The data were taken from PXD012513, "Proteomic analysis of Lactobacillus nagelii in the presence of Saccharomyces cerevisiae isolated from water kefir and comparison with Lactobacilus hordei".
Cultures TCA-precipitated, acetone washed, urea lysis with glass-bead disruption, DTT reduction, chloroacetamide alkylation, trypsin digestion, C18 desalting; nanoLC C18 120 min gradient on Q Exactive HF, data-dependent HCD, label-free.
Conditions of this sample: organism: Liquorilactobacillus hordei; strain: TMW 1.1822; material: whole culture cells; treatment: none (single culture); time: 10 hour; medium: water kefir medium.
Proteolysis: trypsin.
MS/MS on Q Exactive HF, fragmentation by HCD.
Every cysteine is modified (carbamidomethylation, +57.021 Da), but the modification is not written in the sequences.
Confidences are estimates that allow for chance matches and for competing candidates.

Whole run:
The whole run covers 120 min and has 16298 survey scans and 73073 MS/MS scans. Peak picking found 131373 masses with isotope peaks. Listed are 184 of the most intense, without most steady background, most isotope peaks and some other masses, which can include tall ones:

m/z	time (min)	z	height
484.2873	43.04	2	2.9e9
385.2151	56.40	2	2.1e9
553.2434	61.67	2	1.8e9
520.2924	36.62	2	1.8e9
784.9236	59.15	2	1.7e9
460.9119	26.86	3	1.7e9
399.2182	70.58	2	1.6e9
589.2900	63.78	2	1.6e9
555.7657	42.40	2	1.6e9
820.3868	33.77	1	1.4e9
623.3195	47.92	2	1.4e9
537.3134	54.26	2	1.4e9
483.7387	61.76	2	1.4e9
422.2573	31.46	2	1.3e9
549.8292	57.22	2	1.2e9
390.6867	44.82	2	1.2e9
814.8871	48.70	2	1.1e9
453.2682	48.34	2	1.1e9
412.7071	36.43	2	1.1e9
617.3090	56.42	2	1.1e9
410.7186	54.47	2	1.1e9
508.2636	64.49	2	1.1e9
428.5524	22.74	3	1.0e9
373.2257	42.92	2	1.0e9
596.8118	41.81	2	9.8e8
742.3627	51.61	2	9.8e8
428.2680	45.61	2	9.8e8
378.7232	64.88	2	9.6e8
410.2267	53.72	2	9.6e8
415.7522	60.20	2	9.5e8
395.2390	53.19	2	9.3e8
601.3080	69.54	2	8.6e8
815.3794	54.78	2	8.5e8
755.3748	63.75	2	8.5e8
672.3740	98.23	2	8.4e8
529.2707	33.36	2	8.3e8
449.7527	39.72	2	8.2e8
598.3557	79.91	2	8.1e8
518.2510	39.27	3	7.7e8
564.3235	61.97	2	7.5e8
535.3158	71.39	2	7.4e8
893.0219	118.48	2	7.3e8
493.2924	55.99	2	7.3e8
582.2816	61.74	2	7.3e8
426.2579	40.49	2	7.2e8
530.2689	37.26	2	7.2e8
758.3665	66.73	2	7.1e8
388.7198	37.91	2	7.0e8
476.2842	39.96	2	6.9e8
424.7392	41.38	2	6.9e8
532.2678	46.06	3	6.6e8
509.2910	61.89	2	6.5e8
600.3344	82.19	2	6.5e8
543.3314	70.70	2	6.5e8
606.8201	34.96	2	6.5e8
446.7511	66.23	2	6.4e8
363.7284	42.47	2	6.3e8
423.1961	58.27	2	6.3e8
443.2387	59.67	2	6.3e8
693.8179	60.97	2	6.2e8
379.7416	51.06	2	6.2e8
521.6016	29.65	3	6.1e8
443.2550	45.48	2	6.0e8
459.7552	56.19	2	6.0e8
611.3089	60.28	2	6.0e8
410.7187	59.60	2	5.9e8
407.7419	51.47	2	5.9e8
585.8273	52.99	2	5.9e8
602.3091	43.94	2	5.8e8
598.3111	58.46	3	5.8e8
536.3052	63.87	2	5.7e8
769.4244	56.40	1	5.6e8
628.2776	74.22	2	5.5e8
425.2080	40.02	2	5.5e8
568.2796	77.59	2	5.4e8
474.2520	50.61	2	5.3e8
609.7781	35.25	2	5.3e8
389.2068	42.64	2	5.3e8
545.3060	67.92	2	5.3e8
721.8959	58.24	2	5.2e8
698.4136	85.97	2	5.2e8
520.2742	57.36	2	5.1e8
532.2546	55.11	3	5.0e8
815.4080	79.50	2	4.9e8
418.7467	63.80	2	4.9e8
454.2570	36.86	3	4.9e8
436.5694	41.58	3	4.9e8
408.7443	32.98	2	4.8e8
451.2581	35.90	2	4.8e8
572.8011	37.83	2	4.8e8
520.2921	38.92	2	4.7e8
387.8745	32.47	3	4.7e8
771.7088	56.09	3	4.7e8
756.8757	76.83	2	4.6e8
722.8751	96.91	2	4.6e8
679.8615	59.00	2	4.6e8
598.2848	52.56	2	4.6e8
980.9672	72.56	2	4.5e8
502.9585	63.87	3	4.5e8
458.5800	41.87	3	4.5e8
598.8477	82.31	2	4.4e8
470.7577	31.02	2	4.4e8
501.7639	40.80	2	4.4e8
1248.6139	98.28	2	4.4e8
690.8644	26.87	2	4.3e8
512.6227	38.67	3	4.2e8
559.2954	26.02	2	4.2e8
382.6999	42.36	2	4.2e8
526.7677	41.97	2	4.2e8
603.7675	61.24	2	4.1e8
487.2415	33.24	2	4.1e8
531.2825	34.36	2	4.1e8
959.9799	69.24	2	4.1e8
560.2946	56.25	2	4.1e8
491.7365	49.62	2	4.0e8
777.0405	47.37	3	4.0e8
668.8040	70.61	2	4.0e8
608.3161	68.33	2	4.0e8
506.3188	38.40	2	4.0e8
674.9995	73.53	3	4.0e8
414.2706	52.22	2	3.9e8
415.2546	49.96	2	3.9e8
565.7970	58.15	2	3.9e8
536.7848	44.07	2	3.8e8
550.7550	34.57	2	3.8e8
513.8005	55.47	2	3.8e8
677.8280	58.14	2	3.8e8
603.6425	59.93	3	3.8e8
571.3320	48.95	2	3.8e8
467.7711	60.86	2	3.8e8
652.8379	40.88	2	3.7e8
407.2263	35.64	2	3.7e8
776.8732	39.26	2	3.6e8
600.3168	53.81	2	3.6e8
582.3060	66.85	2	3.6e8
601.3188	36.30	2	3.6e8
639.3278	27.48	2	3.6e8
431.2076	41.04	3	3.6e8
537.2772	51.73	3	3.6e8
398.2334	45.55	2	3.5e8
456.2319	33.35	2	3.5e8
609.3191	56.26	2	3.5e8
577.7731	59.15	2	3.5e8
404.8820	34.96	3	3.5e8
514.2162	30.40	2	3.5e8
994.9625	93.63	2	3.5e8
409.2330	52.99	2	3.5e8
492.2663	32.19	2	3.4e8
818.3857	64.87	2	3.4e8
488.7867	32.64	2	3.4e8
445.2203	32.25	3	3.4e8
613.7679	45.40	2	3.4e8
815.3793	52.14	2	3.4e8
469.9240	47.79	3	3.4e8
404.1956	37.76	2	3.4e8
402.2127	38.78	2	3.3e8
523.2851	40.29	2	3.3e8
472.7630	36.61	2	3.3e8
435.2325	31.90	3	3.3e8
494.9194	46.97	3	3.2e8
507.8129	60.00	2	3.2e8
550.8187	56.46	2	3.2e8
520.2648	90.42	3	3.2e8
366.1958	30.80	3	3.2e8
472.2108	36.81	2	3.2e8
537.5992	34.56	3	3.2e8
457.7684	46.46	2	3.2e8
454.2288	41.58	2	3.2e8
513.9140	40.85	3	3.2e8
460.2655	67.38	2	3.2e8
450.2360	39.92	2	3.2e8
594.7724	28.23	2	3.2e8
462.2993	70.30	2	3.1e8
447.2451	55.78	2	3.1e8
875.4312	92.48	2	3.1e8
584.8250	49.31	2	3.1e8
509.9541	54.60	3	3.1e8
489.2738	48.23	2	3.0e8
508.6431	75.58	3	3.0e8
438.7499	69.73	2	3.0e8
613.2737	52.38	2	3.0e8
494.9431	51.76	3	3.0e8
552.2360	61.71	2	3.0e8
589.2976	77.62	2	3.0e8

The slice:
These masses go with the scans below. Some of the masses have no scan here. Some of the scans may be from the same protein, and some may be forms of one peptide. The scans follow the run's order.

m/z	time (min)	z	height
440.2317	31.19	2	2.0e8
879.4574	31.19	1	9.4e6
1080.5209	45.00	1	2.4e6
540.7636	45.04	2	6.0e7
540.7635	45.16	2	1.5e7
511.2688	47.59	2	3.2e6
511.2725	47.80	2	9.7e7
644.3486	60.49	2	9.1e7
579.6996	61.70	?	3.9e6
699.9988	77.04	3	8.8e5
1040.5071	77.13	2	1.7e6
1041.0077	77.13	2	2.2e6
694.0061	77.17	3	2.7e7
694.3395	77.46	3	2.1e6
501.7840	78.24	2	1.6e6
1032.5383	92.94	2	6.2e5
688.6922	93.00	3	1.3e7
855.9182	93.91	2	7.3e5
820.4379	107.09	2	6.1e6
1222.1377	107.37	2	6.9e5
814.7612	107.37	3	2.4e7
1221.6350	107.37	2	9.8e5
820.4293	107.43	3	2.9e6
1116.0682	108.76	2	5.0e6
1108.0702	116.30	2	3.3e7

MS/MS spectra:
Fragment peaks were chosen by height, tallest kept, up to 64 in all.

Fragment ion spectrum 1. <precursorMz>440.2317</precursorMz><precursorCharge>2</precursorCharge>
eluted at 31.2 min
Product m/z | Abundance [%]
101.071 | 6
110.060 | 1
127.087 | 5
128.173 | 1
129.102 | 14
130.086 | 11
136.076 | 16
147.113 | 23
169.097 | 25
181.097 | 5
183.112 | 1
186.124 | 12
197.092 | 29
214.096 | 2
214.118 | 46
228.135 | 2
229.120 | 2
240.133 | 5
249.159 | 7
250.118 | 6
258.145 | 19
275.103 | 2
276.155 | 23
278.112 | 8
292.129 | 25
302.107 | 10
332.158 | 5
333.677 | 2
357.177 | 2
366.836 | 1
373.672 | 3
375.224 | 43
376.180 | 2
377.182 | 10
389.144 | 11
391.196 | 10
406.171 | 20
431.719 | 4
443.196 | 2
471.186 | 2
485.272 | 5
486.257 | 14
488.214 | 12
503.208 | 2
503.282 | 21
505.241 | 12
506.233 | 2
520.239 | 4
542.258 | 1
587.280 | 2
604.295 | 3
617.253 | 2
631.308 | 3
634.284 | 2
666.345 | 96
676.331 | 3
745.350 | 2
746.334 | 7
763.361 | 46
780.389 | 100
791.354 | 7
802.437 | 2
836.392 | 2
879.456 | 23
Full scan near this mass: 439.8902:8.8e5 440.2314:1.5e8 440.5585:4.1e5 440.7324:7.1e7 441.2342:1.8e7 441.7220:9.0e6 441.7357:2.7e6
Fragment matches:
| m/z | ion |
|---|---|
| 101.071 | imm. Q |
| 129.102 | y1-H2O |
| 130.086 | y1-NH3 |
| 136.076 | imm. Y |
| 147.113 | y1 |
| 186.124 | a2 |
| 197.092 | b2-NH3 |
| 214.118 | b2 |
| 228.135 | internal QV |
| 229.120 | internal VE |
| 250.118 | internal NY-CO |
| 258.145 | y2-H2O |
| 276.155 | y2 |
| 278.112 | internal NY |
| 292.129 | internal YQ |
| 333.677 | y5²⁺ |
| 357.177 | internal QVE |
| 375.224 | y3 |
| 377.182 | b3 |
| 391.196 | internal YQV |
| 406.171 | internal NYQ |
| 431.719 | precursor-NH3²⁺ |
| 485.272 | y4-H2O |
| 486.257 | y4-NH3 |
| 488.214 | b4-NH3 |
| 503.282 | y4 |
| 505.241 | b4 |
| 520.239 | internal YQVE |
| 587.280 | b5-NH3 |
| 666.345 | y5 |
| 763.361 | y6-NH3 |
| 780.389 | y6 |
| 879.456 | precursor |
Rank 1: VNYQVEK [0.99]
Source protein: DNA-directed RNA polymerase subunit alpha (rpoA, A0A3S6QM59, Liquorilactobacillus hordei)

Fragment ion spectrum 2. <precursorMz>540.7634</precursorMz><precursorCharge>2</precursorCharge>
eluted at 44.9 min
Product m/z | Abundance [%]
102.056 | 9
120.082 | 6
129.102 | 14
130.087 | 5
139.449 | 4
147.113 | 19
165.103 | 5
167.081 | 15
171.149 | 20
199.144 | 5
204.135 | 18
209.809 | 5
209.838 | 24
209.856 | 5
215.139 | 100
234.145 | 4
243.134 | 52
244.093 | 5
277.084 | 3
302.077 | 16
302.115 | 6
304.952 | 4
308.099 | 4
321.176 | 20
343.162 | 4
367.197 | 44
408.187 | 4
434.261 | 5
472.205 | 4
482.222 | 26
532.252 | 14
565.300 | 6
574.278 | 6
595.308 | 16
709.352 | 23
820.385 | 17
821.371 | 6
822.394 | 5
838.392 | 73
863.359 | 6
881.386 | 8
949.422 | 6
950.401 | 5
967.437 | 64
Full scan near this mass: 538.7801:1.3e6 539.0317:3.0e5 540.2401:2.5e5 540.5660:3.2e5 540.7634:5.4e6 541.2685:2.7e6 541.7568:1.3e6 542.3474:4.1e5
Fragment matches:
| m/z | ion |
|---|---|
| 102.056 | imm. E |
| 129.102 | y1-H2O |
| 130.087 | y1-NH3 |
| 147.113 | y1 |
| 204.135 | y2 |
| 215.139 | a2 |
| 243.134 | b2 |
| 244.093 | internal EN |
| 343.162 | internal NLD |
| 367.197 | y3 |
| 472.205 | internal ENLD |
| 482.222 | y4 |
| 532.252 | precursor-NH3²⁺ |
| 595.308 | y5 |
| 709.352 | y6 |
| 820.385 | y7-H2O |
| 821.371 | y7-NH3 |
| 838.392 | y7 |
| 949.422 | y8-H2O |
| 950.401 | y8-NH3 |
| 967.437 | y8 |
Rank 1: IEENLDYGK [0.99]
Source protein: DNA-directed RNA polymerase subunit alpha (rpoA, A0A3S6QM59, Liquorilactobacillus hordei)

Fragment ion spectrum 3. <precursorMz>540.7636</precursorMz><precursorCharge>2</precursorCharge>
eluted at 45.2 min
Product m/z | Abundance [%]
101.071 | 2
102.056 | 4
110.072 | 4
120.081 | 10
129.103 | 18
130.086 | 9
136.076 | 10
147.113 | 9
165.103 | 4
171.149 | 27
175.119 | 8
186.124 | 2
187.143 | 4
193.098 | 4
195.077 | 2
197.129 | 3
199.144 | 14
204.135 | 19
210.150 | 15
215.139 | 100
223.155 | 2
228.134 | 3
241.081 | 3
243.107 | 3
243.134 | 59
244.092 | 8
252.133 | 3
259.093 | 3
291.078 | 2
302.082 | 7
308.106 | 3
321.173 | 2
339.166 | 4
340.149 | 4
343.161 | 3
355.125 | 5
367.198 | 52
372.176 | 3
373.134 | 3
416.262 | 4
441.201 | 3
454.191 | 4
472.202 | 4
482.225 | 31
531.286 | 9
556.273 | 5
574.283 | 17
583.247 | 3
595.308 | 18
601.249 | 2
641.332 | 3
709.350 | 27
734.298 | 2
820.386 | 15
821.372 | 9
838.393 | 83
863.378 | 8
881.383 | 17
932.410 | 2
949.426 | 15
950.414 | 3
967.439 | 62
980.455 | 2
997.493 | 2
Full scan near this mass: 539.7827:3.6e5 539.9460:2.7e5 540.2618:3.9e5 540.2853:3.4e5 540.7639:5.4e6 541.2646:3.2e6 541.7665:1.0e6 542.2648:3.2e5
The same precursor as scan 2 and at about the same time. Shared peaks include scan 2's y1, y2, y3, y4, y5, y6, y7 and y8.
Fragment matches:
| m/z | ion |
|---|---|
| 102.056 | imm. E |
| 129.103 | y1-H2O |
| 130.086 | y1-NH3 |
| 136.076 | imm. Y |
| 147.113 | y1 |
| 186.124 | y2-H2O |
| 204.135 | y2 |
| 215.139 | a2 |
| 228.134 | internal NL |
| 241.081 | internal EE-H2O |
| 243.134 | b2 |
| 244.092 | internal EN |
| 259.093 | internal EE |
| 343.161 | internal NLD |
| 355.125 | internal EEN-H2O |
| 367.198 | y3 |
| 372.176 | b3 |
| 373.134 | internal EEN |
| 472.202 | internal ENLD |
| 482.225 | y4 |
| 595.308 | y5 |
| 709.350 | y6 |
| 820.386 | y7-H2O |
| 821.372 | y7-NH3 |
| 838.393 | y7 |
| 949.426 | y8-H2O |
| 950.414 | y8-NH3 |
| 967.439 | y8 |
Rank 1: IEENLDYGK [0.99]
Source protein: DNA-directed RNA polymerase subunit alpha (rpoA, A0A3S6QM59, Liquorilactobacillus hordei)

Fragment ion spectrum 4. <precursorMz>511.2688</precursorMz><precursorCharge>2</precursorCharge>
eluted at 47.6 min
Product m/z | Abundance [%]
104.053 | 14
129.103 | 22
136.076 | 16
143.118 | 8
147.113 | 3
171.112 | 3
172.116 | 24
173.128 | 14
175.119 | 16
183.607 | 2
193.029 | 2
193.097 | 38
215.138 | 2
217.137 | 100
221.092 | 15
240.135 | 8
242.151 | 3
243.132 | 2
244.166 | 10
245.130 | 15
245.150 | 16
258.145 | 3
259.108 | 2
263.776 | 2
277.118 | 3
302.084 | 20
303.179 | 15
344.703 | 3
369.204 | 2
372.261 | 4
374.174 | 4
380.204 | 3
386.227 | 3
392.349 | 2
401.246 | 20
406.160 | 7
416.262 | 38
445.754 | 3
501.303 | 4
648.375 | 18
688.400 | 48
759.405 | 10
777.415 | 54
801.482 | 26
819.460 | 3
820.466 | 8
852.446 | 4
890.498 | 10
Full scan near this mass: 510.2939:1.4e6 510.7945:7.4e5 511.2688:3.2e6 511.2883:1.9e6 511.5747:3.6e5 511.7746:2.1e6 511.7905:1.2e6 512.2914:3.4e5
Fragment matches:
| m/z | ion |
|---|---|
| 104.053 | imm. M |
| 129.103 | y1-H2O |
| 147.113 | y1 |
| 217.137 | a2 |
| 242.151 | y4-H2O²⁺ |
| 244.166 | y2 |
| 245.130 | b2 |
| 372.261 | y3 |
| 374.174 | b3 |
| 380.204 | y6-H2O²⁺ |
| 406.160 | internal EFE |
| 445.754 | y7²⁺ |
| 501.303 | y4 |
| 648.375 | y5 |
| 759.405 | y6-H2O |
| 777.415 | y6 |
| 890.498 | y7 |
Rank 1: MIEFEKPK [0.90]
Source protein: DNA-directed RNA polymerase subunit alpha (rpoA, A0A3S6QM59, Liquorilactobacillus hordei)

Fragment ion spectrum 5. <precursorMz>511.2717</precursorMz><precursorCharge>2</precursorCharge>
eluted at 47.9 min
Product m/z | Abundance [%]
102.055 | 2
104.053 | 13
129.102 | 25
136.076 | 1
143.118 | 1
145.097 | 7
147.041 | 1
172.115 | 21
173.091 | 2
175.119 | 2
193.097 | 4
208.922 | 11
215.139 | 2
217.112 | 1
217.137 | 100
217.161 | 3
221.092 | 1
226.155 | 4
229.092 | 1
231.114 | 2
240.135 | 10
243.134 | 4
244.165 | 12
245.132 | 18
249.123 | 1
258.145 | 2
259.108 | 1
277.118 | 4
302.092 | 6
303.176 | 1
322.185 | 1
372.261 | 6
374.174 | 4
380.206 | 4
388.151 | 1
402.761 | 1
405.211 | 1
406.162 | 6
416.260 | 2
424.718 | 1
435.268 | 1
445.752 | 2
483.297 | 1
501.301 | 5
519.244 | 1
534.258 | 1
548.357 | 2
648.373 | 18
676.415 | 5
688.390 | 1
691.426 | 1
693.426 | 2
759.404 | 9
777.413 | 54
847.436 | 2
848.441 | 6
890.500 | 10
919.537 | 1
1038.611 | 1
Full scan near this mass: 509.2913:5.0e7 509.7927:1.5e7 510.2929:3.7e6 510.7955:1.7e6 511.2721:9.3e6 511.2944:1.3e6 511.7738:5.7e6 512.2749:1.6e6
Same precursor as scan 4 and at about the same time. Shared peaks include that scan's b3, y2, y3, y4, y5, y6, y7 and y7²⁺.
Fragment matches:
| m/z | ion |
|---|---|
| 102.055 | imm. E |
| 104.053 | imm. M |
| 129.102 | y1-H2O |
| 215.139 | internal IE-CO |
| 217.137 | a2 |
| 226.155 | y2-H2O |
| 240.135 | internal EK-H2O |
| 243.134 | internal IE |
| 244.165 | y2 |
| 245.132 | b2 |
| 249.123 | internal EF-CO |
| 258.145 | internal EK |
| 259.108 | internal EF-H2O |
| 277.118 | internal EF |
| 372.261 | y3 |
| 374.174 | b3 |
| 380.206 | y6-H2O²⁺ |
| 388.151 | internal EFE-H2O |
| 405.211 | internal FEK |
| 406.162 | internal EFE |
| 445.752 | y7²⁺ |
| 483.297 | y4-H2O |
| 501.301 | y4 |
| 519.244 | internal IEFE |
| 534.258 | internal EFEK |
| 648.373 | y5 |
| 759.404 | y6-H2O |
| 777.413 | y6 |
| 890.500 | y7 |
Rank 1: MIEFEKPK [0.99]
Source protein: DNA-directed RNA polymerase subunit alpha (rpoA, A0A3S6QM59, Liquorilactobacillus hordei)

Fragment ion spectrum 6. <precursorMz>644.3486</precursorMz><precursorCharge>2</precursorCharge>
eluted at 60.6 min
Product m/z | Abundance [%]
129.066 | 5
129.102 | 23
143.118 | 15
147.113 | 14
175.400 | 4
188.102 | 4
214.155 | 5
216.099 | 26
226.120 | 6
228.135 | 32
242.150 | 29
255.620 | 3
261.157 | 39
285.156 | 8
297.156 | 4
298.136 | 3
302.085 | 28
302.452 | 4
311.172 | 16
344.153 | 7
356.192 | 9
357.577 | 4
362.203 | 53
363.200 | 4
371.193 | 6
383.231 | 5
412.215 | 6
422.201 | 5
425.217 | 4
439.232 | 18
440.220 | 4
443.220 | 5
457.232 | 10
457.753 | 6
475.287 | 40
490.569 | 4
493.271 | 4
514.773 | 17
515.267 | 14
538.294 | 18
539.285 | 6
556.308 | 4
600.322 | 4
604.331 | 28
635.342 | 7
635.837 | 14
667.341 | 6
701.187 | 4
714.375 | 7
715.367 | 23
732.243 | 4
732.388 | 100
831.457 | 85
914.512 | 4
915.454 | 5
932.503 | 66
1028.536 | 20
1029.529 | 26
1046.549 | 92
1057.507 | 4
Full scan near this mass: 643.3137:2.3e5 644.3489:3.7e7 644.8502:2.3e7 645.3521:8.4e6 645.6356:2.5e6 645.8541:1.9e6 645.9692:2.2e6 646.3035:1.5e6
Fragment matches:
| m/z | ion |
|---|---|
| 129.066 | b2 |
| 129.102 | y1-H2O |
| 147.113 | y1 |
| 188.102 | internal NT-CO |
| 214.155 | a3 |
| 216.099 | internal NT |
| 228.135 | internal IN |
| 242.150 | b3 |
| 261.157 | y2 |
| 285.156 | internal GIN |
| 356.192 | b4 |
| 362.203 | y3 |
| 371.193 | internal QEL |
| 439.232 | b5-H2O |
| 457.753 | y8-H2O²⁺ |
| 475.287 | y4 |
| 514.773 | y9-H2O²⁺ |
| 515.267 | y9-NH3²⁺ |
| 538.294 | b6-H2O |
| 539.285 | b6-NH3 |
| 556.308 | b6 |
| 600.322 | y11-NH3²⁺ |
| 604.331 | y5 |
| 635.342 | precursor-H2O²⁺ |
| 635.837 | precursor-NH3²⁺ |
| 667.341 | b7-NH3 |
| 714.375 | y6-H2O |
| 715.367 | y6-NH3 |
| 732.388 | y6 |
| 831.457 | y7 |
| 932.503 | y8 |
| 1028.536 | y9-H2O |
| 1029.529 | y9-NH3 |
| 1046.549 | y9 |
Rank 1: AGINTVQELTNK [0.99]
Source protein: DNA-directed RNA polymerase subunit alpha (rpoA, A0A3S6QM59, Liquorilactobacillus hordei)

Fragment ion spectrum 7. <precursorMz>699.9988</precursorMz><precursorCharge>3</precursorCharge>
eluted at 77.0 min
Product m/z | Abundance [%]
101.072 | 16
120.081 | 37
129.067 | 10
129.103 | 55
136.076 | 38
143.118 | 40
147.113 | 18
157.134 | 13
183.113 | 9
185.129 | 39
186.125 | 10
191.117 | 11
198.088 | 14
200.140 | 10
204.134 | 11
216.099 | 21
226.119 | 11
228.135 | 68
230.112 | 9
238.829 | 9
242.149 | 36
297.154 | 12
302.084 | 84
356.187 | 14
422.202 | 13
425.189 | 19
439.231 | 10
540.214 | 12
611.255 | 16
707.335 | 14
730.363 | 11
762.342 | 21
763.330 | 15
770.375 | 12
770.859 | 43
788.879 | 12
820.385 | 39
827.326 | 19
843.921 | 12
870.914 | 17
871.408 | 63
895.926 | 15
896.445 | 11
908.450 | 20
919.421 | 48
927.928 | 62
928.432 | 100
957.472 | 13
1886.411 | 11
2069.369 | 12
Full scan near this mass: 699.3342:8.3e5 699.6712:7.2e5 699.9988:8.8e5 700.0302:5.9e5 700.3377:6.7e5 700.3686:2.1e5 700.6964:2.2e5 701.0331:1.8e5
Fragment matches:
| m/z | ion |
|---|---|
| 101.072 | a2 |
| 129.067 | b2 |
| 129.103 | y1-H2O |
| 147.113 | y1 |
| 242.149 | b3 |
| 356.187 | b4 |
| 425.189 | y3 |
| 439.231 | b5-H2O |
| 540.214 | y4 |
| 611.255 | y5 |
| 762.342 | y13-NH3²⁺ |
| 763.330 | y7-CH4SO |
| 770.375 | b15-NH3²⁺ |
| 770.859 | y13²⁺ |
| 820.385 | y14²⁺ |
| 827.326 | y7 |
| 870.914 | y15²⁺ |
| 871.408 | y15²⁺ iso1 |
| 919.421 | y16-NH3²⁺ |
| 927.928 | y16²⁺ |
| 928.432 | y16²⁺ iso1 |
Rank 1: AGINTVQELTNKSEADMM[+15.9949]K isolated at M+2 [0.40]; alternatively AGINTVQELTNKSEADM[+15.9949]MK isolated at M+2 [0.30]; alternatively AGIN[+0.9840]TVQELTNKSEADM[+15.9949]MK isolated at M+1 [0.20]
Source protein: DNA-directed RNA polymerase subunit alpha (rpoA, A0A3S6QM59, Liquorilactobacillus hordei)

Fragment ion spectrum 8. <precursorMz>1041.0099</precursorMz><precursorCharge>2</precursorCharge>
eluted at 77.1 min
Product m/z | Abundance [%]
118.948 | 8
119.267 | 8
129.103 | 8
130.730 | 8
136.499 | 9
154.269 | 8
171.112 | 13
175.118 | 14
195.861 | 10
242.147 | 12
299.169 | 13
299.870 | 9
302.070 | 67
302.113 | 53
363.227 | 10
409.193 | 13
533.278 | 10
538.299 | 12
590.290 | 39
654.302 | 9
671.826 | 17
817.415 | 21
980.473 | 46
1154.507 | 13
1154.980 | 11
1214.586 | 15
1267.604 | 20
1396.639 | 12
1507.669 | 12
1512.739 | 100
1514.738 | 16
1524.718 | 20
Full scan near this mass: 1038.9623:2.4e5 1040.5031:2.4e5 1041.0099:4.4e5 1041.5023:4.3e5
Fragment matches:
| m/z | ion |
|---|---|
| 129.103 | y1-H2O |
| 242.147 | b3 |
| 409.193 | y3 |
| 538.299 | b6-H2O |
| 1154.507 | y10 |
| 1267.604 | y11 |
| 1396.639 | y12 |
| 1507.669 | y13-NH3 |
| 1524.718 | y13 |
Rank 1: AGINTVQELTNKSEADMMK isolated at M+1 [0.90]
Source protein: DNA-directed RNA polymerase subunit alpha (rpoA, A0A3S6QM59, Liquorilactobacillus hordei)

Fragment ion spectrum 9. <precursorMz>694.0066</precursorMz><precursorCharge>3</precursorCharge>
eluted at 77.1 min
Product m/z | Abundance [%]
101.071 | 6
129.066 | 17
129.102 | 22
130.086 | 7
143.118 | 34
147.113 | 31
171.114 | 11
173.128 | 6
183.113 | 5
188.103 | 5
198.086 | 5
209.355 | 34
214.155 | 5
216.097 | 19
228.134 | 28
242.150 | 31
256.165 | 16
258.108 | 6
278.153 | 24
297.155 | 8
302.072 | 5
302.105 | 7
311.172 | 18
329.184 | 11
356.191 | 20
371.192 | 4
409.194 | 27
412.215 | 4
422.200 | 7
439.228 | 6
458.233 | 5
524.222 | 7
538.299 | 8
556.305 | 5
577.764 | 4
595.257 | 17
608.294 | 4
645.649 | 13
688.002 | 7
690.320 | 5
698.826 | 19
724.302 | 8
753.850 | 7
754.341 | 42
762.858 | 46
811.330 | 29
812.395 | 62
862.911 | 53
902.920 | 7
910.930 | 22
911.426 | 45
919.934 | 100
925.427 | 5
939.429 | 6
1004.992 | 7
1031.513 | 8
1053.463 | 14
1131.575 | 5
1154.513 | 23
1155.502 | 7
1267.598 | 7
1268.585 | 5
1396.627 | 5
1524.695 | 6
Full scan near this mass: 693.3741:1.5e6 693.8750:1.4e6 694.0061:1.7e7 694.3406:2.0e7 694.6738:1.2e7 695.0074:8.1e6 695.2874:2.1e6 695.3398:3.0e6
Compared with scan 6, the neutral mass is about 792.32 Da heavier. Recurring here: scan 6's b2, b3, b4, b6 and y1. Moved by the same mass: that scan's y2 to 1053.463 (y9 here), y3 to 1154.513 (y10 here), y4 to 1267.598 (y11 here), y5 to 1396.627 (y12 here), y6 to 1524.695 (y13 here).
Fragment matches:
| m/z | ion |
|---|---|
| 101.071 | a2 |
| 129.066 | b2 |
| 129.102 | y1-H2O |
| 130.086 | y1-NH3 |
| 143.118 | internal GI-CO |
| 147.113 | y1 |
| 171.114 | internal GI |
| 188.103 | internal NT-CO |
| 198.086 | internal NT-H2O |
| 214.155 | a3 |
| 216.097 | internal NT |
| 228.134 | internal IN |
| 242.150 | b3 |
| 258.108 | internal QE |
| 278.153 | y2 |
| 311.172 | internal INT-H2O |
| 329.184 | internal INT |
| 356.191 | b4 |
| 371.192 | internal QEL |
| 409.194 | y3 |
| 439.228 | b5-H2O |
| 524.222 | y4 |
| 538.299 | b6-H2O |
| 556.305 | b6 |
| 577.764 | y10²⁺ |
| 595.257 | y5 |
| 688.002 | precursor-H2O³⁺ |
| 690.320 | y12-NH3²⁺ |
| 698.826 | y12²⁺ |
| 724.302 | y6 |
| 753.850 | y13-H2O²⁺ |
| 754.341 | y13-NH3²⁺ |
| 762.858 | y13²⁺ |
| 811.330 | y7 |
| 812.395 | y14²⁺ |
| 862.911 | y15²⁺ |
| 910.930 | y16-H2O²⁺ |
| 911.426 | y16-NH3²⁺ |
| 919.934 | y16²⁺ |
| 939.429 | y8 |
| 1004.992 | y18²⁺ |
| 1053.463 | y9 |
| 1154.513 | y10 |
| 1267.598 | y11 |
| 1396.627 | y12 |
| 1524.695 | y13 |
Rank 1: AGINTVQELTNKSEADMMK [0.99]
Source protein: DNA-directed RNA polymerase subunit alpha (rpoA, A0A3S6QM59, Liquorilactobacillus hordei)

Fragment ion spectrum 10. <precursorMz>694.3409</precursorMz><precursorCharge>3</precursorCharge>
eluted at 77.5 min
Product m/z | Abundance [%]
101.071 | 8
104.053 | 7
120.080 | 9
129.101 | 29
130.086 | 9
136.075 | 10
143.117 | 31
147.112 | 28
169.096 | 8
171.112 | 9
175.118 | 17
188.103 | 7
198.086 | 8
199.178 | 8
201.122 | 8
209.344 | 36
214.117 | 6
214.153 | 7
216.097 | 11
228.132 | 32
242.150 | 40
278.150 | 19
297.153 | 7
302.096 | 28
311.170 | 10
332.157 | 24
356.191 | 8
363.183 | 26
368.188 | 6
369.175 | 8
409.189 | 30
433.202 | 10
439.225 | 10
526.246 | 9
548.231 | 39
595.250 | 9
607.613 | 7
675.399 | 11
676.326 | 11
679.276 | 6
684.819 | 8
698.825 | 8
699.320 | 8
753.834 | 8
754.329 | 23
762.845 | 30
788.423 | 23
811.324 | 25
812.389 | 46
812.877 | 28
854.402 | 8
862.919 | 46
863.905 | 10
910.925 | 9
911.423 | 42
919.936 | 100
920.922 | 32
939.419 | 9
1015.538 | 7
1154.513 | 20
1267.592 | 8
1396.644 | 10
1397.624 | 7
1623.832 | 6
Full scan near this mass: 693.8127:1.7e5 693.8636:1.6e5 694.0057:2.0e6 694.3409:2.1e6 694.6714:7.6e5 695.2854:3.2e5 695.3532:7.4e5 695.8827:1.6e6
Fragment matches:
| m/z | ion |
|---|---|
| 101.071 | a2 |
| 104.053 | imm. M |
| 129.101 | y1-H2O |
| 130.086 | y1-NH3 |
| 143.117 | internal GI-CO |
| 147.112 | y1 |
| 171.112 | internal GI |
| 188.103 | internal NT-CO |
| 198.086 | internal NT-H2O |
| 201.122 | internal TV |
| 214.153 | a3 |
| 216.097 | internal NT |
| 228.132 | internal IN |
| 242.150 | b3 |
| 278.150 | y2 |
| 356.191 | b4 |
| 409.189 | y3 |
| 439.225 | b5-H2O |
| 595.250 | y5 |
| 698.825 | y12²⁺ |
| 699.320 | y12²⁺ iso1 |
| 753.834 | y13-H2O²⁺ |
| 754.329 | y13-NH3²⁺ |
| 762.845 | y13²⁺ |
| 811.324 | y7 |
| 812.389 | y14²⁺ |
| 854.402 | y15-NH3²⁺ |
| 862.919 | y15²⁺ |
| 910.925 | y16-H2O²⁺ |
| 911.423 | y16-NH3²⁺ |
| 919.936 | y16²⁺ |
| 939.419 | y8 |
| 1154.513 | y10 |
| 1267.592 | y11 |
| 1396.644 | y12 |
Rank 1: AGINTVQELTNKSEADMMK isolated at M+1 [0.99]
Source protein: DNA-directed RNA polymerase subunit alpha (rpoA, A0A3S6QM59, Liquorilactobacillus hordei)

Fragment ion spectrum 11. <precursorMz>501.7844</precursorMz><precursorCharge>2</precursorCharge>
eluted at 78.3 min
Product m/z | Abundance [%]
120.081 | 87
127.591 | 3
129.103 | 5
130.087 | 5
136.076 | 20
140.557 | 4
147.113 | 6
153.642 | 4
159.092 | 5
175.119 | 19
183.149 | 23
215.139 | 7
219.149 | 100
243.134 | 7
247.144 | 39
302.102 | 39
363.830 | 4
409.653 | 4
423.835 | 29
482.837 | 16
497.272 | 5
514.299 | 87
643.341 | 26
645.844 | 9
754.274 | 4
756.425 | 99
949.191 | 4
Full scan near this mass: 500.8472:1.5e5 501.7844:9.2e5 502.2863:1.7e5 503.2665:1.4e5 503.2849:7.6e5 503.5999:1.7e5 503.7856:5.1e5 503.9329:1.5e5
Fragment matches:
| m/z | ion |
|---|---|
| 120.081 | imm. F |
| 175.119 | y1 |
| 215.139 | internal IE-CO |
| 219.149 | a2 |
| 243.134 | internal IE |
| 247.144 | b2 |
| 497.272 | y4-NH3 |
| 514.299 | y4 |
| 643.341 | y5 |
| 756.425 | y6 |
Rank 1: FVIEPLER [0.99]
Source protein: DNA-directed RNA polymerase subunit alpha (rpoA, A0A3S6QM59, Liquorilactobacillus hordei)

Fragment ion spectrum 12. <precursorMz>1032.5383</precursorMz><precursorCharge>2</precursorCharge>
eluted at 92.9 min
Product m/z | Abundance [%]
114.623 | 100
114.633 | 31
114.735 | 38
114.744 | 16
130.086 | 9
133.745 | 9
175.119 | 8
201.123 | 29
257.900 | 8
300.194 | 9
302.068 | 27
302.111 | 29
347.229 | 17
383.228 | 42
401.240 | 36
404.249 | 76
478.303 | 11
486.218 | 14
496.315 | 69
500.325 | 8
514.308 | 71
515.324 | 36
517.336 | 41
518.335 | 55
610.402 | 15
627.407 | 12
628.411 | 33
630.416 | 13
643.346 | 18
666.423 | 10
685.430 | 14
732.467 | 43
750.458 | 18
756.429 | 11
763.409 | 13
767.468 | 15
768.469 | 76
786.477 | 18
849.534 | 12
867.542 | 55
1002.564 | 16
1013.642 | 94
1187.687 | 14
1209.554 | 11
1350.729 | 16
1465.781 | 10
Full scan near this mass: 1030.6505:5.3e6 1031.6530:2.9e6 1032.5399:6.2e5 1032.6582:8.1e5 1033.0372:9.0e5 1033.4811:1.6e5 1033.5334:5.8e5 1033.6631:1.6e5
Against scan 3, this peptide measures about 983.55 Da heavier. Moved by the same mass: that scan's y2 to 1187.687 (y10 here), y3 to 1350.729 (y11 here), y4 to 1465.781 (y12 here).
Fragment matches:
| m/z | ion |
|---|---|
| 175.119 | y1 |
| 486.218 | b4 |
| 514.308 | y4 |
| 643.346 | y5 |
| 756.429 | y6 |
| 1002.564 | y8 |
| 1187.687 | y10 |
| 1350.729 | y11 |
| 1465.781 | y12 |
Rank 1: IEENLDYGKFVIEPLER [0.90]
Source protein: DNA-directed RNA polymerase subunit alpha (rpoA, A0A3S6QM59, Liquorilactobacillus hordei)

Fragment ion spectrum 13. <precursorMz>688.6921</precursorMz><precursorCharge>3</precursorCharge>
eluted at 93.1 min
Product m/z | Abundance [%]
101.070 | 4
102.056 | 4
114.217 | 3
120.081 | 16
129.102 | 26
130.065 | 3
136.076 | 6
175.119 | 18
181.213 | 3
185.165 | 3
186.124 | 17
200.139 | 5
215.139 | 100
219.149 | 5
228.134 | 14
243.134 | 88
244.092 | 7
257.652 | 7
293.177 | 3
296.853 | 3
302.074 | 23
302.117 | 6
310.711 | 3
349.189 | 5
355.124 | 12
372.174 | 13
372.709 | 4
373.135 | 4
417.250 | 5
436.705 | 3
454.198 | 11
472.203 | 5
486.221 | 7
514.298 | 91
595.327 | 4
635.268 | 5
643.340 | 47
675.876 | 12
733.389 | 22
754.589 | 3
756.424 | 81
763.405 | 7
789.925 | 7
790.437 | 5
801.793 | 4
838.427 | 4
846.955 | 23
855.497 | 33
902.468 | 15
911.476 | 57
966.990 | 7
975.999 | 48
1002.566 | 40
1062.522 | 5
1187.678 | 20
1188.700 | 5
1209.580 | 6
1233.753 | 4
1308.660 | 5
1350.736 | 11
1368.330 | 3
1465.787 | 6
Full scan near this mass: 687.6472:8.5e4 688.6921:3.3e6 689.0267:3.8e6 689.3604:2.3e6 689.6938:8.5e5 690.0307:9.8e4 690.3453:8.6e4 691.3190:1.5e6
The same neutral mass as scan 12, in a different charge state and at about the same time. The peaks in common include that scan's y1, y4, y5, y6, y8, y10, y11 and y12.
Fragment matches:
| m/z | ion |
|---|---|
| 102.056 | imm. E |
| 120.081 | imm. F |
| 136.076 | imm. Y |
| 175.119 | y1 |
| 186.124 | internal GK |
| 200.139 | internal NL-CO |
| 215.139 | a2 |
| 228.134 | internal NL |
| 243.134 | b2 |
| 244.092 | internal EN |
| 257.652 | y4²⁺ |
| 349.189 | internal YGK |
| 355.124 | internal EEN-H2O |
| 372.174 | b3 |
| 373.135 | internal EEN |
| 417.250 | y3 |
| 472.203 | internal ENLD |
| 486.221 | b4 |
| 514.298 | y4 |
| 643.340 | y5 |
| 675.876 | y11²⁺ |
| 733.389 | y12²⁺ |
| 756.424 | y6 |
| 789.925 | y13²⁺ |
| 838.427 | y14-NH3²⁺ |
| 846.955 | y14²⁺ |
| 855.497 | y7 |
| 902.468 | y15-H2O²⁺ |
| 911.476 | y15²⁺ |
| 966.990 | y16-H2O²⁺ |
| 975.999 | y16²⁺ |
| 1002.566 | y8 |
| 1062.522 | b9 |
| 1187.678 | y10 |
| 1209.580 | b10 |
| 1308.660 | b11 |
| 1350.736 | y11 |
| 1465.787 | y12 |
Rank 1: IEENLDYGKFVIEPLER [0.99]
Source protein: DNA-directed RNA polymerase subunit alpha (rpoA, A0A3S6QM59, Liquorilactobacillus hordei)

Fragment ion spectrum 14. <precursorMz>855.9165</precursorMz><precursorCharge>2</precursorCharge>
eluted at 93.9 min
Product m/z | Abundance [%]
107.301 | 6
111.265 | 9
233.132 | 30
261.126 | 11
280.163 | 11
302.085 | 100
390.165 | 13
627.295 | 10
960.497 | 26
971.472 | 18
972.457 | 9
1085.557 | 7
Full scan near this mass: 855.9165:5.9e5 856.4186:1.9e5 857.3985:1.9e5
Fragment matches:
| m/z | ion |
|---|---|
| 233.132 | a2 |
| 261.126 | b2 |
| 390.165 | b3 |
| 960.497 | y8 |
Rank 1: M[+15.9949]LEM[+15.9949]TIEELDLSVR [0.60]
Source protein: DNA-directed RNA polymerase subunit alpha (rpoA, A0A3S6QM59, Liquorilactobacillus hordei), if the peptide is right

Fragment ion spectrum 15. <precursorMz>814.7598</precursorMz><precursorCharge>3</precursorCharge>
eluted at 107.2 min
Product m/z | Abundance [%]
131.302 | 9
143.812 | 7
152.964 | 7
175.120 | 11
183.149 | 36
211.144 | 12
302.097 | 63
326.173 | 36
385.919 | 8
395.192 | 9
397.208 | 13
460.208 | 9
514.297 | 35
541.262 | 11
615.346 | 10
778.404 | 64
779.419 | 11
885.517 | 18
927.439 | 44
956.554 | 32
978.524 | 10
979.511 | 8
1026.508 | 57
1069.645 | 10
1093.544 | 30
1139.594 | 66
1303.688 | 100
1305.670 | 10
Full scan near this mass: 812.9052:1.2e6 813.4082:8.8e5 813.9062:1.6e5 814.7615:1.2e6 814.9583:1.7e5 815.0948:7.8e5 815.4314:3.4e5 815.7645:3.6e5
Fragment matches:
| m/z | ion |
|---|---|
| 175.120 | y1 |
| 183.149 | internal PI-CO |
| 211.144 | internal PI |
| 302.097 | internal ADD |
| 326.173 | internal PID |
| 514.297 | y4 |
| 615.346 | y5 |
| 778.404 | y6 |
| 927.439 | b9 |
| 978.524 | y8 |
| 1026.508 | b10 |
| 1093.544 | y9 |
| 1139.594 | b11 |
| 1303.688 | y11 |
Rank 1: ARADDMPIGVLPIDSIYTPIER [0.90]
Source protein: DNA-directed RNA polymerase subunit alpha (rpoA, A0A3S6QM59, Liquorilactobacillus hordei)

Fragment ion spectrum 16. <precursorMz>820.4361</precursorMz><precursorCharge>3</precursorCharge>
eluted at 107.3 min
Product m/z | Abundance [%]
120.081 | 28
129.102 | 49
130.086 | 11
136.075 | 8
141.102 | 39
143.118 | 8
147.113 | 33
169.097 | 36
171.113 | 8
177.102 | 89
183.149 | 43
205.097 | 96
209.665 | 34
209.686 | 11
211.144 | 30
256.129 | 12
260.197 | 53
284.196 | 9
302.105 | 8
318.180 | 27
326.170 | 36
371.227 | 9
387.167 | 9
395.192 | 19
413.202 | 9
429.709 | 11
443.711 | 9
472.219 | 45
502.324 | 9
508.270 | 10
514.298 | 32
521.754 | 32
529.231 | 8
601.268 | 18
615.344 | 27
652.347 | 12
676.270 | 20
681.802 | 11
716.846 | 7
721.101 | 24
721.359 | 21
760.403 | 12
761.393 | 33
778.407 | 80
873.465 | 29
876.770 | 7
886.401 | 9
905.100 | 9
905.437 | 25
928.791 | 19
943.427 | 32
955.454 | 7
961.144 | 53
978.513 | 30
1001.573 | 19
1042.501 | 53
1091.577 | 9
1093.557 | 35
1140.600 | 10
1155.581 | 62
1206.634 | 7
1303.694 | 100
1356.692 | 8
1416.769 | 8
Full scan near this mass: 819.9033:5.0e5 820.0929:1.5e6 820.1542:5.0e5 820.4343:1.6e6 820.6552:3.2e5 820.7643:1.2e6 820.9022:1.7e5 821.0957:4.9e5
Fragment matches:
| m/z | ion |
|---|---|
| 136.075 | imm. Y |
| 326.170 | internal PID |
| 387.167 | b7²⁺ |
| 413.202 | internal PIDS |
| 443.711 | b8²⁺ |
| 472.219 | b9²⁺ |
| 514.298 | y4 |
| 521.754 | b10²⁺ |
| 529.231 | b5 |
| 615.344 | y5 |
| 652.347 | y11²⁺ |
| 676.270 | b6 |
| 760.403 | y6-H2O |
| 761.393 | y6-NH3 |
| 778.407 | y6 |
| 886.401 | b8 |
| 943.427 | b9 |
| 978.513 | y8 |
| 1042.501 | b10 |
| 1091.577 | b11-CH4SO |
| 1093.557 | y9 |
| 1155.581 | b11 |
| 1206.634 | y10 |
| 1303.694 | y11 |
| 1416.769 | y12 |
Rank 1: ARADDM[+15.9949]PIGVLPIDSIYTPIER isolated at M+1 [0.90]
Source protein: DNA-directed RNA polymerase subunit alpha (rpoA, A0A3S6QM59, Liquorilactobacillus hordei)

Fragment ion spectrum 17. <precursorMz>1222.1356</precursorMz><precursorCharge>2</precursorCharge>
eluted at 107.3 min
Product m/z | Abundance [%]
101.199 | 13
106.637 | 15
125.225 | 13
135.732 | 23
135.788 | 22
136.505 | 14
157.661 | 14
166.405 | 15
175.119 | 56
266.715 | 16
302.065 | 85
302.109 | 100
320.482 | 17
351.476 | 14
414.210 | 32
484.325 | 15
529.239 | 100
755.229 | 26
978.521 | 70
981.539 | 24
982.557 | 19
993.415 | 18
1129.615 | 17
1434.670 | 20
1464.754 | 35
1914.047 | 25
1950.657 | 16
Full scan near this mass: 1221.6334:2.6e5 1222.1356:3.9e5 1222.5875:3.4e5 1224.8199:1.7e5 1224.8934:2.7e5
Fragment matches:
| m/z | ion |
|---|---|
| 175.119 | y1 |
| 414.210 | b4 |
| 529.239 | b5 |
| 978.521 | y8 |
| 1464.754 | b14 |
| 1914.047 | y17 |
Rank 1: ARADDMPIGVLPIDSIYTPIER isolated at M+1 [0.60]
Source protein: DNA-directed RNA polymerase subunit alpha (rpoA, A0A3S6QM59, Liquorilactobacillus hordei), if the peptide is right

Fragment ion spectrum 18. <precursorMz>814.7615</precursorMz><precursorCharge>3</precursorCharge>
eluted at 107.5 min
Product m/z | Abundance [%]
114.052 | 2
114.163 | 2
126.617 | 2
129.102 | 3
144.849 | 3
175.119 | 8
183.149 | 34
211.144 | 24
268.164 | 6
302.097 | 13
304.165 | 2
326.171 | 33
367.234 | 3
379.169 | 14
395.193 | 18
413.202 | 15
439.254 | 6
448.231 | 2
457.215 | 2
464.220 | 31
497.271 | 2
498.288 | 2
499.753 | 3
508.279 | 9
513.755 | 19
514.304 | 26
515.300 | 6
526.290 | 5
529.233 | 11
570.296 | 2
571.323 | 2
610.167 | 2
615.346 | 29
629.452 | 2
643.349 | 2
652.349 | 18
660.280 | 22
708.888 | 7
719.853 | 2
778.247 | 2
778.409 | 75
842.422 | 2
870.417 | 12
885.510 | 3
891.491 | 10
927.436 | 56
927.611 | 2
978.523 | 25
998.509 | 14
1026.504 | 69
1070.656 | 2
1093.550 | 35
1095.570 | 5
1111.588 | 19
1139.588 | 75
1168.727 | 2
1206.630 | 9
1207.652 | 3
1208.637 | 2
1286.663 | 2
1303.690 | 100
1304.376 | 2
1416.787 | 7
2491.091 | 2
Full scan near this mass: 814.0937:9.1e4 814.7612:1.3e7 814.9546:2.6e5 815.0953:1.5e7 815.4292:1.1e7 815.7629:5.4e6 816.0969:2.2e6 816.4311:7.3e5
Same precursor as scan 15 and at about the same time. Shared peaks include that scan's b11, y1, y4, y5, y6, y8, y9 and y11.
Fragment matches:
| m/z | ion |
|---|---|
| 175.119 | y1 |
| 183.149 | internal PI-CO |
| 211.144 | internal PI |
| 268.164 | internal PIG |
| 302.097 | internal ADD |
| 304.165 | y2 |
| 326.171 | internal PID |
| 367.234 | internal PIGV |
| 379.169 | b7²⁺ |
| 413.202 | internal PIDS |
| 439.254 | internal LPID |
| 457.215 | internal DMPI |
| 464.220 | b9²⁺ |
| 497.271 | y4-NH3 |
| 513.755 | b10²⁺ |
| 514.304 | y4 |
| 526.290 | internal PIDSI |
| 529.233 | b5 |
| 570.296 | b11²⁺ |
| 615.346 | y5 |
| 643.349 | y11-H2O²⁺ |
| 652.349 | y11²⁺ |
| 660.280 | b6 |
| 708.888 | y12²⁺ |
| 778.409 | y6 |
| 842.422 | a8 |
| 870.417 | b8 |
| 891.491 | y7 |
| 927.436 | b9 |
| 978.523 | y8 |
| 998.509 | a10 |
| 1026.504 | b10 |
| 1093.550 | y9 |
| 1111.588 | a11 |
| 1139.588 | b11 |
| 1206.630 | y10 |
| 1286.663 | y11-NH3 |
| 1303.690 | y11 |
| 1416.787 | y12 |
Rank 1: ARADDMPIGVLPIDSIYTPIER [0.99]
Source protein: DNA-directed RNA polymerase subunit alpha (rpoA, A0A3S6QM59, Liquorilactobacillus hordei)

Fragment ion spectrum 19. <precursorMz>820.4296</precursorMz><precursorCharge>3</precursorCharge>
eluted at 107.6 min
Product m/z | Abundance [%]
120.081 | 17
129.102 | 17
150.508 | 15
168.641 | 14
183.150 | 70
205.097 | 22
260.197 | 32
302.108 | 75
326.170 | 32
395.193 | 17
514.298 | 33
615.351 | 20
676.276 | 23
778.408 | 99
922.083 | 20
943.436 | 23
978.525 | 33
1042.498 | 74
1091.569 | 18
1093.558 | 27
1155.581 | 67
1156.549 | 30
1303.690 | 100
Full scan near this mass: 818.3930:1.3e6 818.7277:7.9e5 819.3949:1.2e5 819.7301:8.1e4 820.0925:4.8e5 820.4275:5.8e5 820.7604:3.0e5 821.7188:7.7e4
Fragment matches:
| m/z | ion |
|---|---|
| 326.170 | internal PID |
| 514.298 | y4 |
| 615.351 | y5 |
| 676.276 | b6 |
| 778.408 | y6 |
| 943.436 | b9 |
| 978.525 | y8 |
| 1042.498 | b10 |
| 1093.558 | y9 |
| 1155.581 | b11 |
| 1303.690 | y11 |
Rank 1: ARADDM[+15.9949]PIGVLPIDSIYTPIER isolated at M+1 [0.90]
Source protein: DNA-directed RNA polymerase subunit alpha (rpoA, A0A3S6QM59, Liquorilactobacillus hordei)

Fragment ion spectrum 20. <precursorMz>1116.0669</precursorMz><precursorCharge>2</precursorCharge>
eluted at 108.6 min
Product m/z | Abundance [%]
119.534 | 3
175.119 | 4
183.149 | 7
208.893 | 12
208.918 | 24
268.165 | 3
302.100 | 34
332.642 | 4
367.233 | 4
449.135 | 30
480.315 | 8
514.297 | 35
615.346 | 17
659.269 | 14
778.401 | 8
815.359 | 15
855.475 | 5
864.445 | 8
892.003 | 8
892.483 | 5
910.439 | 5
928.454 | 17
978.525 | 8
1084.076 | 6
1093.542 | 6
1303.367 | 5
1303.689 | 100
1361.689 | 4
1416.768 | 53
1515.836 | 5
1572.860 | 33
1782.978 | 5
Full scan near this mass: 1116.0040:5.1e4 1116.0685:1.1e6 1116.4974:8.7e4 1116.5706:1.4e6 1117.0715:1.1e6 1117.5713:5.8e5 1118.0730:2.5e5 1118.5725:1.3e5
Against scan 15, this peptide measures about 211.14 Da lighter. Shared peaks include that scan's y1, y4, y5, y6, y8, y9 and y11. Moved by the same mass: scan 15's b10 to 815.359 (b8 here).
Fragment matches:
| m/z | ion |
|---|---|
| 175.119 | y1 |
| 268.165 | internal PIG |
| 302.100 | b3 |
| 367.233 | internal PIGV |
| 449.135 | b4 |
| 480.315 | internal PIGVL |
| 514.297 | y4 |
| 615.346 | y5 |
| 659.269 | b6 |
| 778.401 | y6 |
| 815.359 | b8 |
| 864.445 | b9-CH4SO |
| 892.003 | y16²⁺ |
| 910.439 | b9-H2O |
| 978.525 | y8 |
| 1093.542 | y9 |
| 1303.689 | y11 |
| 1416.768 | y12 |
| 1515.836 | y13 |
| 1572.860 | y14 |
| 1782.978 | y16 |
Rank 1: ADDM[+15.9949]PIGVLPIDSIYTPIER [0.99]
Source protein: DNA-directed RNA polymerase subunit alpha (rpoA, A0A3S6QM59, Liquorilactobacillus hordei)

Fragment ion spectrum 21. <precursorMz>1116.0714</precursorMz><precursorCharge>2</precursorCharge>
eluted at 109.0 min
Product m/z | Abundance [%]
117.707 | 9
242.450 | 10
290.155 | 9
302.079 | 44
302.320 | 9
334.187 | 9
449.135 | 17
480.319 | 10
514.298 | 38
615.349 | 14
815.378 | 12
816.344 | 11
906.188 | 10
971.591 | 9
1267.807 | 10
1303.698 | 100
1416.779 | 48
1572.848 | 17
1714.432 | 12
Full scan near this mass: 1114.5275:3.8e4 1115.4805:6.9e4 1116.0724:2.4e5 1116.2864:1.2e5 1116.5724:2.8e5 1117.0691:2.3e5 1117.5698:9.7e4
The same precursor as scan 20 and at about the same time. Shared peaks include scan 20's b4, y4, y5, y11, y12 and y14.
Fragment matches:
| m/z | ion |
|---|---|
| 449.135 | b4 |
| 480.319 | internal PIGVL |
| 514.298 | y4 |
| 615.349 | y5 |
| 1303.698 | y11 |
| 1416.779 | y12 |
| 1572.848 | y14 |
Rank 1: ADDM[+15.9949]PIGVLPIDSIYTPIER [0.90]
Source protein: DNA-directed RNA polymerase subunit alpha (rpoA, A0A3S6QM59, Liquorilactobacillus hordei)

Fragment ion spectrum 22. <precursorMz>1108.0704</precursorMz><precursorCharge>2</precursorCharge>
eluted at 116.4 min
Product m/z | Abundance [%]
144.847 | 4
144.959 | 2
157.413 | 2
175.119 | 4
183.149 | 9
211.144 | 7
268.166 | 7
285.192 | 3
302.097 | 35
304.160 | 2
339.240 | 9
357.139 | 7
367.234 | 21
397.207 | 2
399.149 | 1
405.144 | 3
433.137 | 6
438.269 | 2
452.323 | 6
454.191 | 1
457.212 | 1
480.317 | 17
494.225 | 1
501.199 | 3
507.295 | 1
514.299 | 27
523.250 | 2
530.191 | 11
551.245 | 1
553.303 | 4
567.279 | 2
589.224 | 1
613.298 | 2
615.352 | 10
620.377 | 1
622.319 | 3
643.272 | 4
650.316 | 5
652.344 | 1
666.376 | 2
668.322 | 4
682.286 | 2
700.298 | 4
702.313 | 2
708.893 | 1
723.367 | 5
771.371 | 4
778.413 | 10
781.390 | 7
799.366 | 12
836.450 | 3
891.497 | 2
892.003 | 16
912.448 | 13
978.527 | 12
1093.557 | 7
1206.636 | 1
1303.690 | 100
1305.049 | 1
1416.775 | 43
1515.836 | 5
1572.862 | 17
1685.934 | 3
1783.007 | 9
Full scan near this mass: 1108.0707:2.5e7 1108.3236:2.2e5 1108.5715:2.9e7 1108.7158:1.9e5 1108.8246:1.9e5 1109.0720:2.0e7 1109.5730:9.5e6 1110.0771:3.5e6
Against scan 20, the neutral mass is about 15.99 Da lighter. Recurring here: scan 20's y8, y9, y11, y12, y13, y14, y16 and y16²⁺. Moved by the same mass: scan 20's b4 to 433.137, b6 to 643.272, b8 to 799.366.
Fragment matches:
| m/z | ion |
|---|---|
| 175.119 | y1 |
| 183.149 | internal PI-CO |
| 211.144 | internal PI |
| 268.166 | internal PIG |
| 302.097 | b3 |
| 304.160 | y2 |
| 367.234 | internal PIGV |
| 405.144 | a4 |
| 433.137 | b4 |
| 457.212 | internal DMPI |
| 480.317 | internal PIGVL |
| 514.299 | y4 |
| 530.191 | b5 |
| 615.352 | y5 |
| 643.272 | b6 |
| 652.344 | y11²⁺ |
| 682.286 | b7-H2O |
| 700.298 | b7 |
| 708.893 | y12²⁺ |
| 771.371 | a8 |
| 778.413 | y6 |
| 799.366 | b8 |
| 891.497 | y7 |
| 892.003 | y16²⁺ |
| 912.448 | b9 |
| 978.527 | y8 |
| 1093.557 | y9 |
| 1206.636 | y10 |
| 1303.690 | y11 |
| 1416.775 | y12 |
| 1515.836 | y13 |
| 1572.862 | y14 |
| 1685.934 | y15 |
| 1783.007 | y16 |
Rank 1: ADDMPIGVLPIDSIYTPIER [0.99]
Source protein: DNA-directed RNA polymerase subunit alpha (rpoA, A0A3S6QM59, Liquorilactobacillus hordei)

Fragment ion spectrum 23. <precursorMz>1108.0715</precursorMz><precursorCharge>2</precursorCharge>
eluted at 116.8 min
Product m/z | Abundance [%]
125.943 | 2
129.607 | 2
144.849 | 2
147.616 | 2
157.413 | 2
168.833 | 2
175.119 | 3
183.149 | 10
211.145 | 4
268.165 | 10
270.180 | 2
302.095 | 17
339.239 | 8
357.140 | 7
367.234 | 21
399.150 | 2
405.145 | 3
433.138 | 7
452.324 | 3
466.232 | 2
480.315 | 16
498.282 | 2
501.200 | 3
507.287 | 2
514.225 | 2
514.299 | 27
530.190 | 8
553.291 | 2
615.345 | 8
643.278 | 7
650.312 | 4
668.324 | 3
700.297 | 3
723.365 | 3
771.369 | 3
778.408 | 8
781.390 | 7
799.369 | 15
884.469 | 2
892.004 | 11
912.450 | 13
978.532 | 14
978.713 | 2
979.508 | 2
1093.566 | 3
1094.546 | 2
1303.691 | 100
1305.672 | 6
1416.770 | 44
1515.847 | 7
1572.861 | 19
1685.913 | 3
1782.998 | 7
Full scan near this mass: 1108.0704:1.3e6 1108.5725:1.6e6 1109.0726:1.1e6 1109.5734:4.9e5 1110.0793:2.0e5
The same precursor as scan 22 and at about the same time. Recurring here: scan 22's y6, y8, y11, y12, y13, y14, y16 and y16²⁺.
Fragment matches:
| m/z | ion |
|---|---|
| 175.119 | y1 |
| 183.149 | internal PI-CO |
| 211.145 | internal PI |
| 268.165 | internal PIG |
| 270.180 | internal IGV |
| 302.095 | b3 |
| 367.234 | internal PIGV |
| 405.145 | a4 |
| 433.138 | b4 |
| 480.315 | internal PIGVL |
| 514.299 | y4 |
| 530.190 | b5 |
| 615.345 | y5 |
| 643.278 | b6 |
| 700.297 | b7 |
| 771.369 | a8 |
| 778.408 | y6 |
| 799.369 | b8 |
| 892.004 | y16²⁺ |
| 912.450 | b9 |
| 978.532 | y8 |
| 1303.691 | y11 |
| 1416.770 | y12 |
| 1515.847 | y13 |
| 1572.861 | y14 |
| 1782.998 | y16 |
Rank 1: ADDMPIGVLPIDSIYTPIER [0.99]
Source protein: DNA-directed RNA polymerase subunit alpha (rpoA, A0A3S6QM59, Liquorilactobacillus hordei)

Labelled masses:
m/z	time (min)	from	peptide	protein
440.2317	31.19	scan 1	VNYQVEK	rpoA
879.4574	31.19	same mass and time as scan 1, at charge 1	VNYQVEK	rpoA
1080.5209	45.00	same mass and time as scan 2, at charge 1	IEENLDYGK	rpoA
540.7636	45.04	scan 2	IEENLDYGK	rpoA
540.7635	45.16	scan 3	IEENLDYGK	rpoA
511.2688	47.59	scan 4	MIEFEKPK	rpoA
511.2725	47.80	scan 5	MIEFEKPK	rpoA
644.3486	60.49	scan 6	AGINTVQELTNK	rpoA
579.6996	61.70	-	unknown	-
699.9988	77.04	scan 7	AGINTVQELTNKSEADMM[+15.9949]K isolated at M+2 (modification uncertain)	rpoA
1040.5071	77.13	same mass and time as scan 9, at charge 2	AGINTVQELTNKSEADMMK	rpoA
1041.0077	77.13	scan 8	AGINTVQELTNKSEADMMK isolated at M+1	rpoA
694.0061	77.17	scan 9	AGINTVQELTNKSEADMMK	rpoA
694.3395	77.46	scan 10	AGINTVQELTNKSEADMMK isolated at M+1	rpoA
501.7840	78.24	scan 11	FVIEPLER	rpoA
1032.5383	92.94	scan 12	IEENLDYGKFVIEPLER	rpoA
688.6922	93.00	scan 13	IEENLDYGKFVIEPLER	rpoA
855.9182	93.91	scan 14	M[+15.9949]LEM[+15.9949]TIEELDLSVR (uncertain)	rpoA, if the peptide is right
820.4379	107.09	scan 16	ARADDM[+15.9949]PIGVLPIDSIYTPIER isolated at M+1	rpoA
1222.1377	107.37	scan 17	ARADDMPIGVLPIDSIYTPIER isolated at M+1 (uncertain)	rpoA, if the peptide is right
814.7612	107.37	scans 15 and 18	ARADDMPIGVLPIDSIYTPIER	rpoA
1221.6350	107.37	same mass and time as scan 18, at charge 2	ARADDMPIGVLPIDSIYTPIER	rpoA
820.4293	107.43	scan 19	ARADDM[+15.9949]PIGVLPIDSIYTPIER isolated at M+1	rpoA
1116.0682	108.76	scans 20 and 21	ADDM[+15.9949]PIGVLPIDSIYTPIER	rpoA
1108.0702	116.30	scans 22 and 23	ADDMPIGVLPIDSIYTPIER	rpoA

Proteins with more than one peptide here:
- Scans 1, 2, 3, 4, 5, 6, 7, 8, 9, 10, 11, 12, 13, 15, 16, 18, 19, 20, 21, 22 and 23: 9 peptides of DNA-directed RNA polymerase subunit alpha (rpoA, A0A3S6QM59, Liquorilactobacillus hordei). These scans cover residues 1-8, 12-28, 154-182 and 269-287 of its 314 residues. Scans 14 and 17 may belong here too.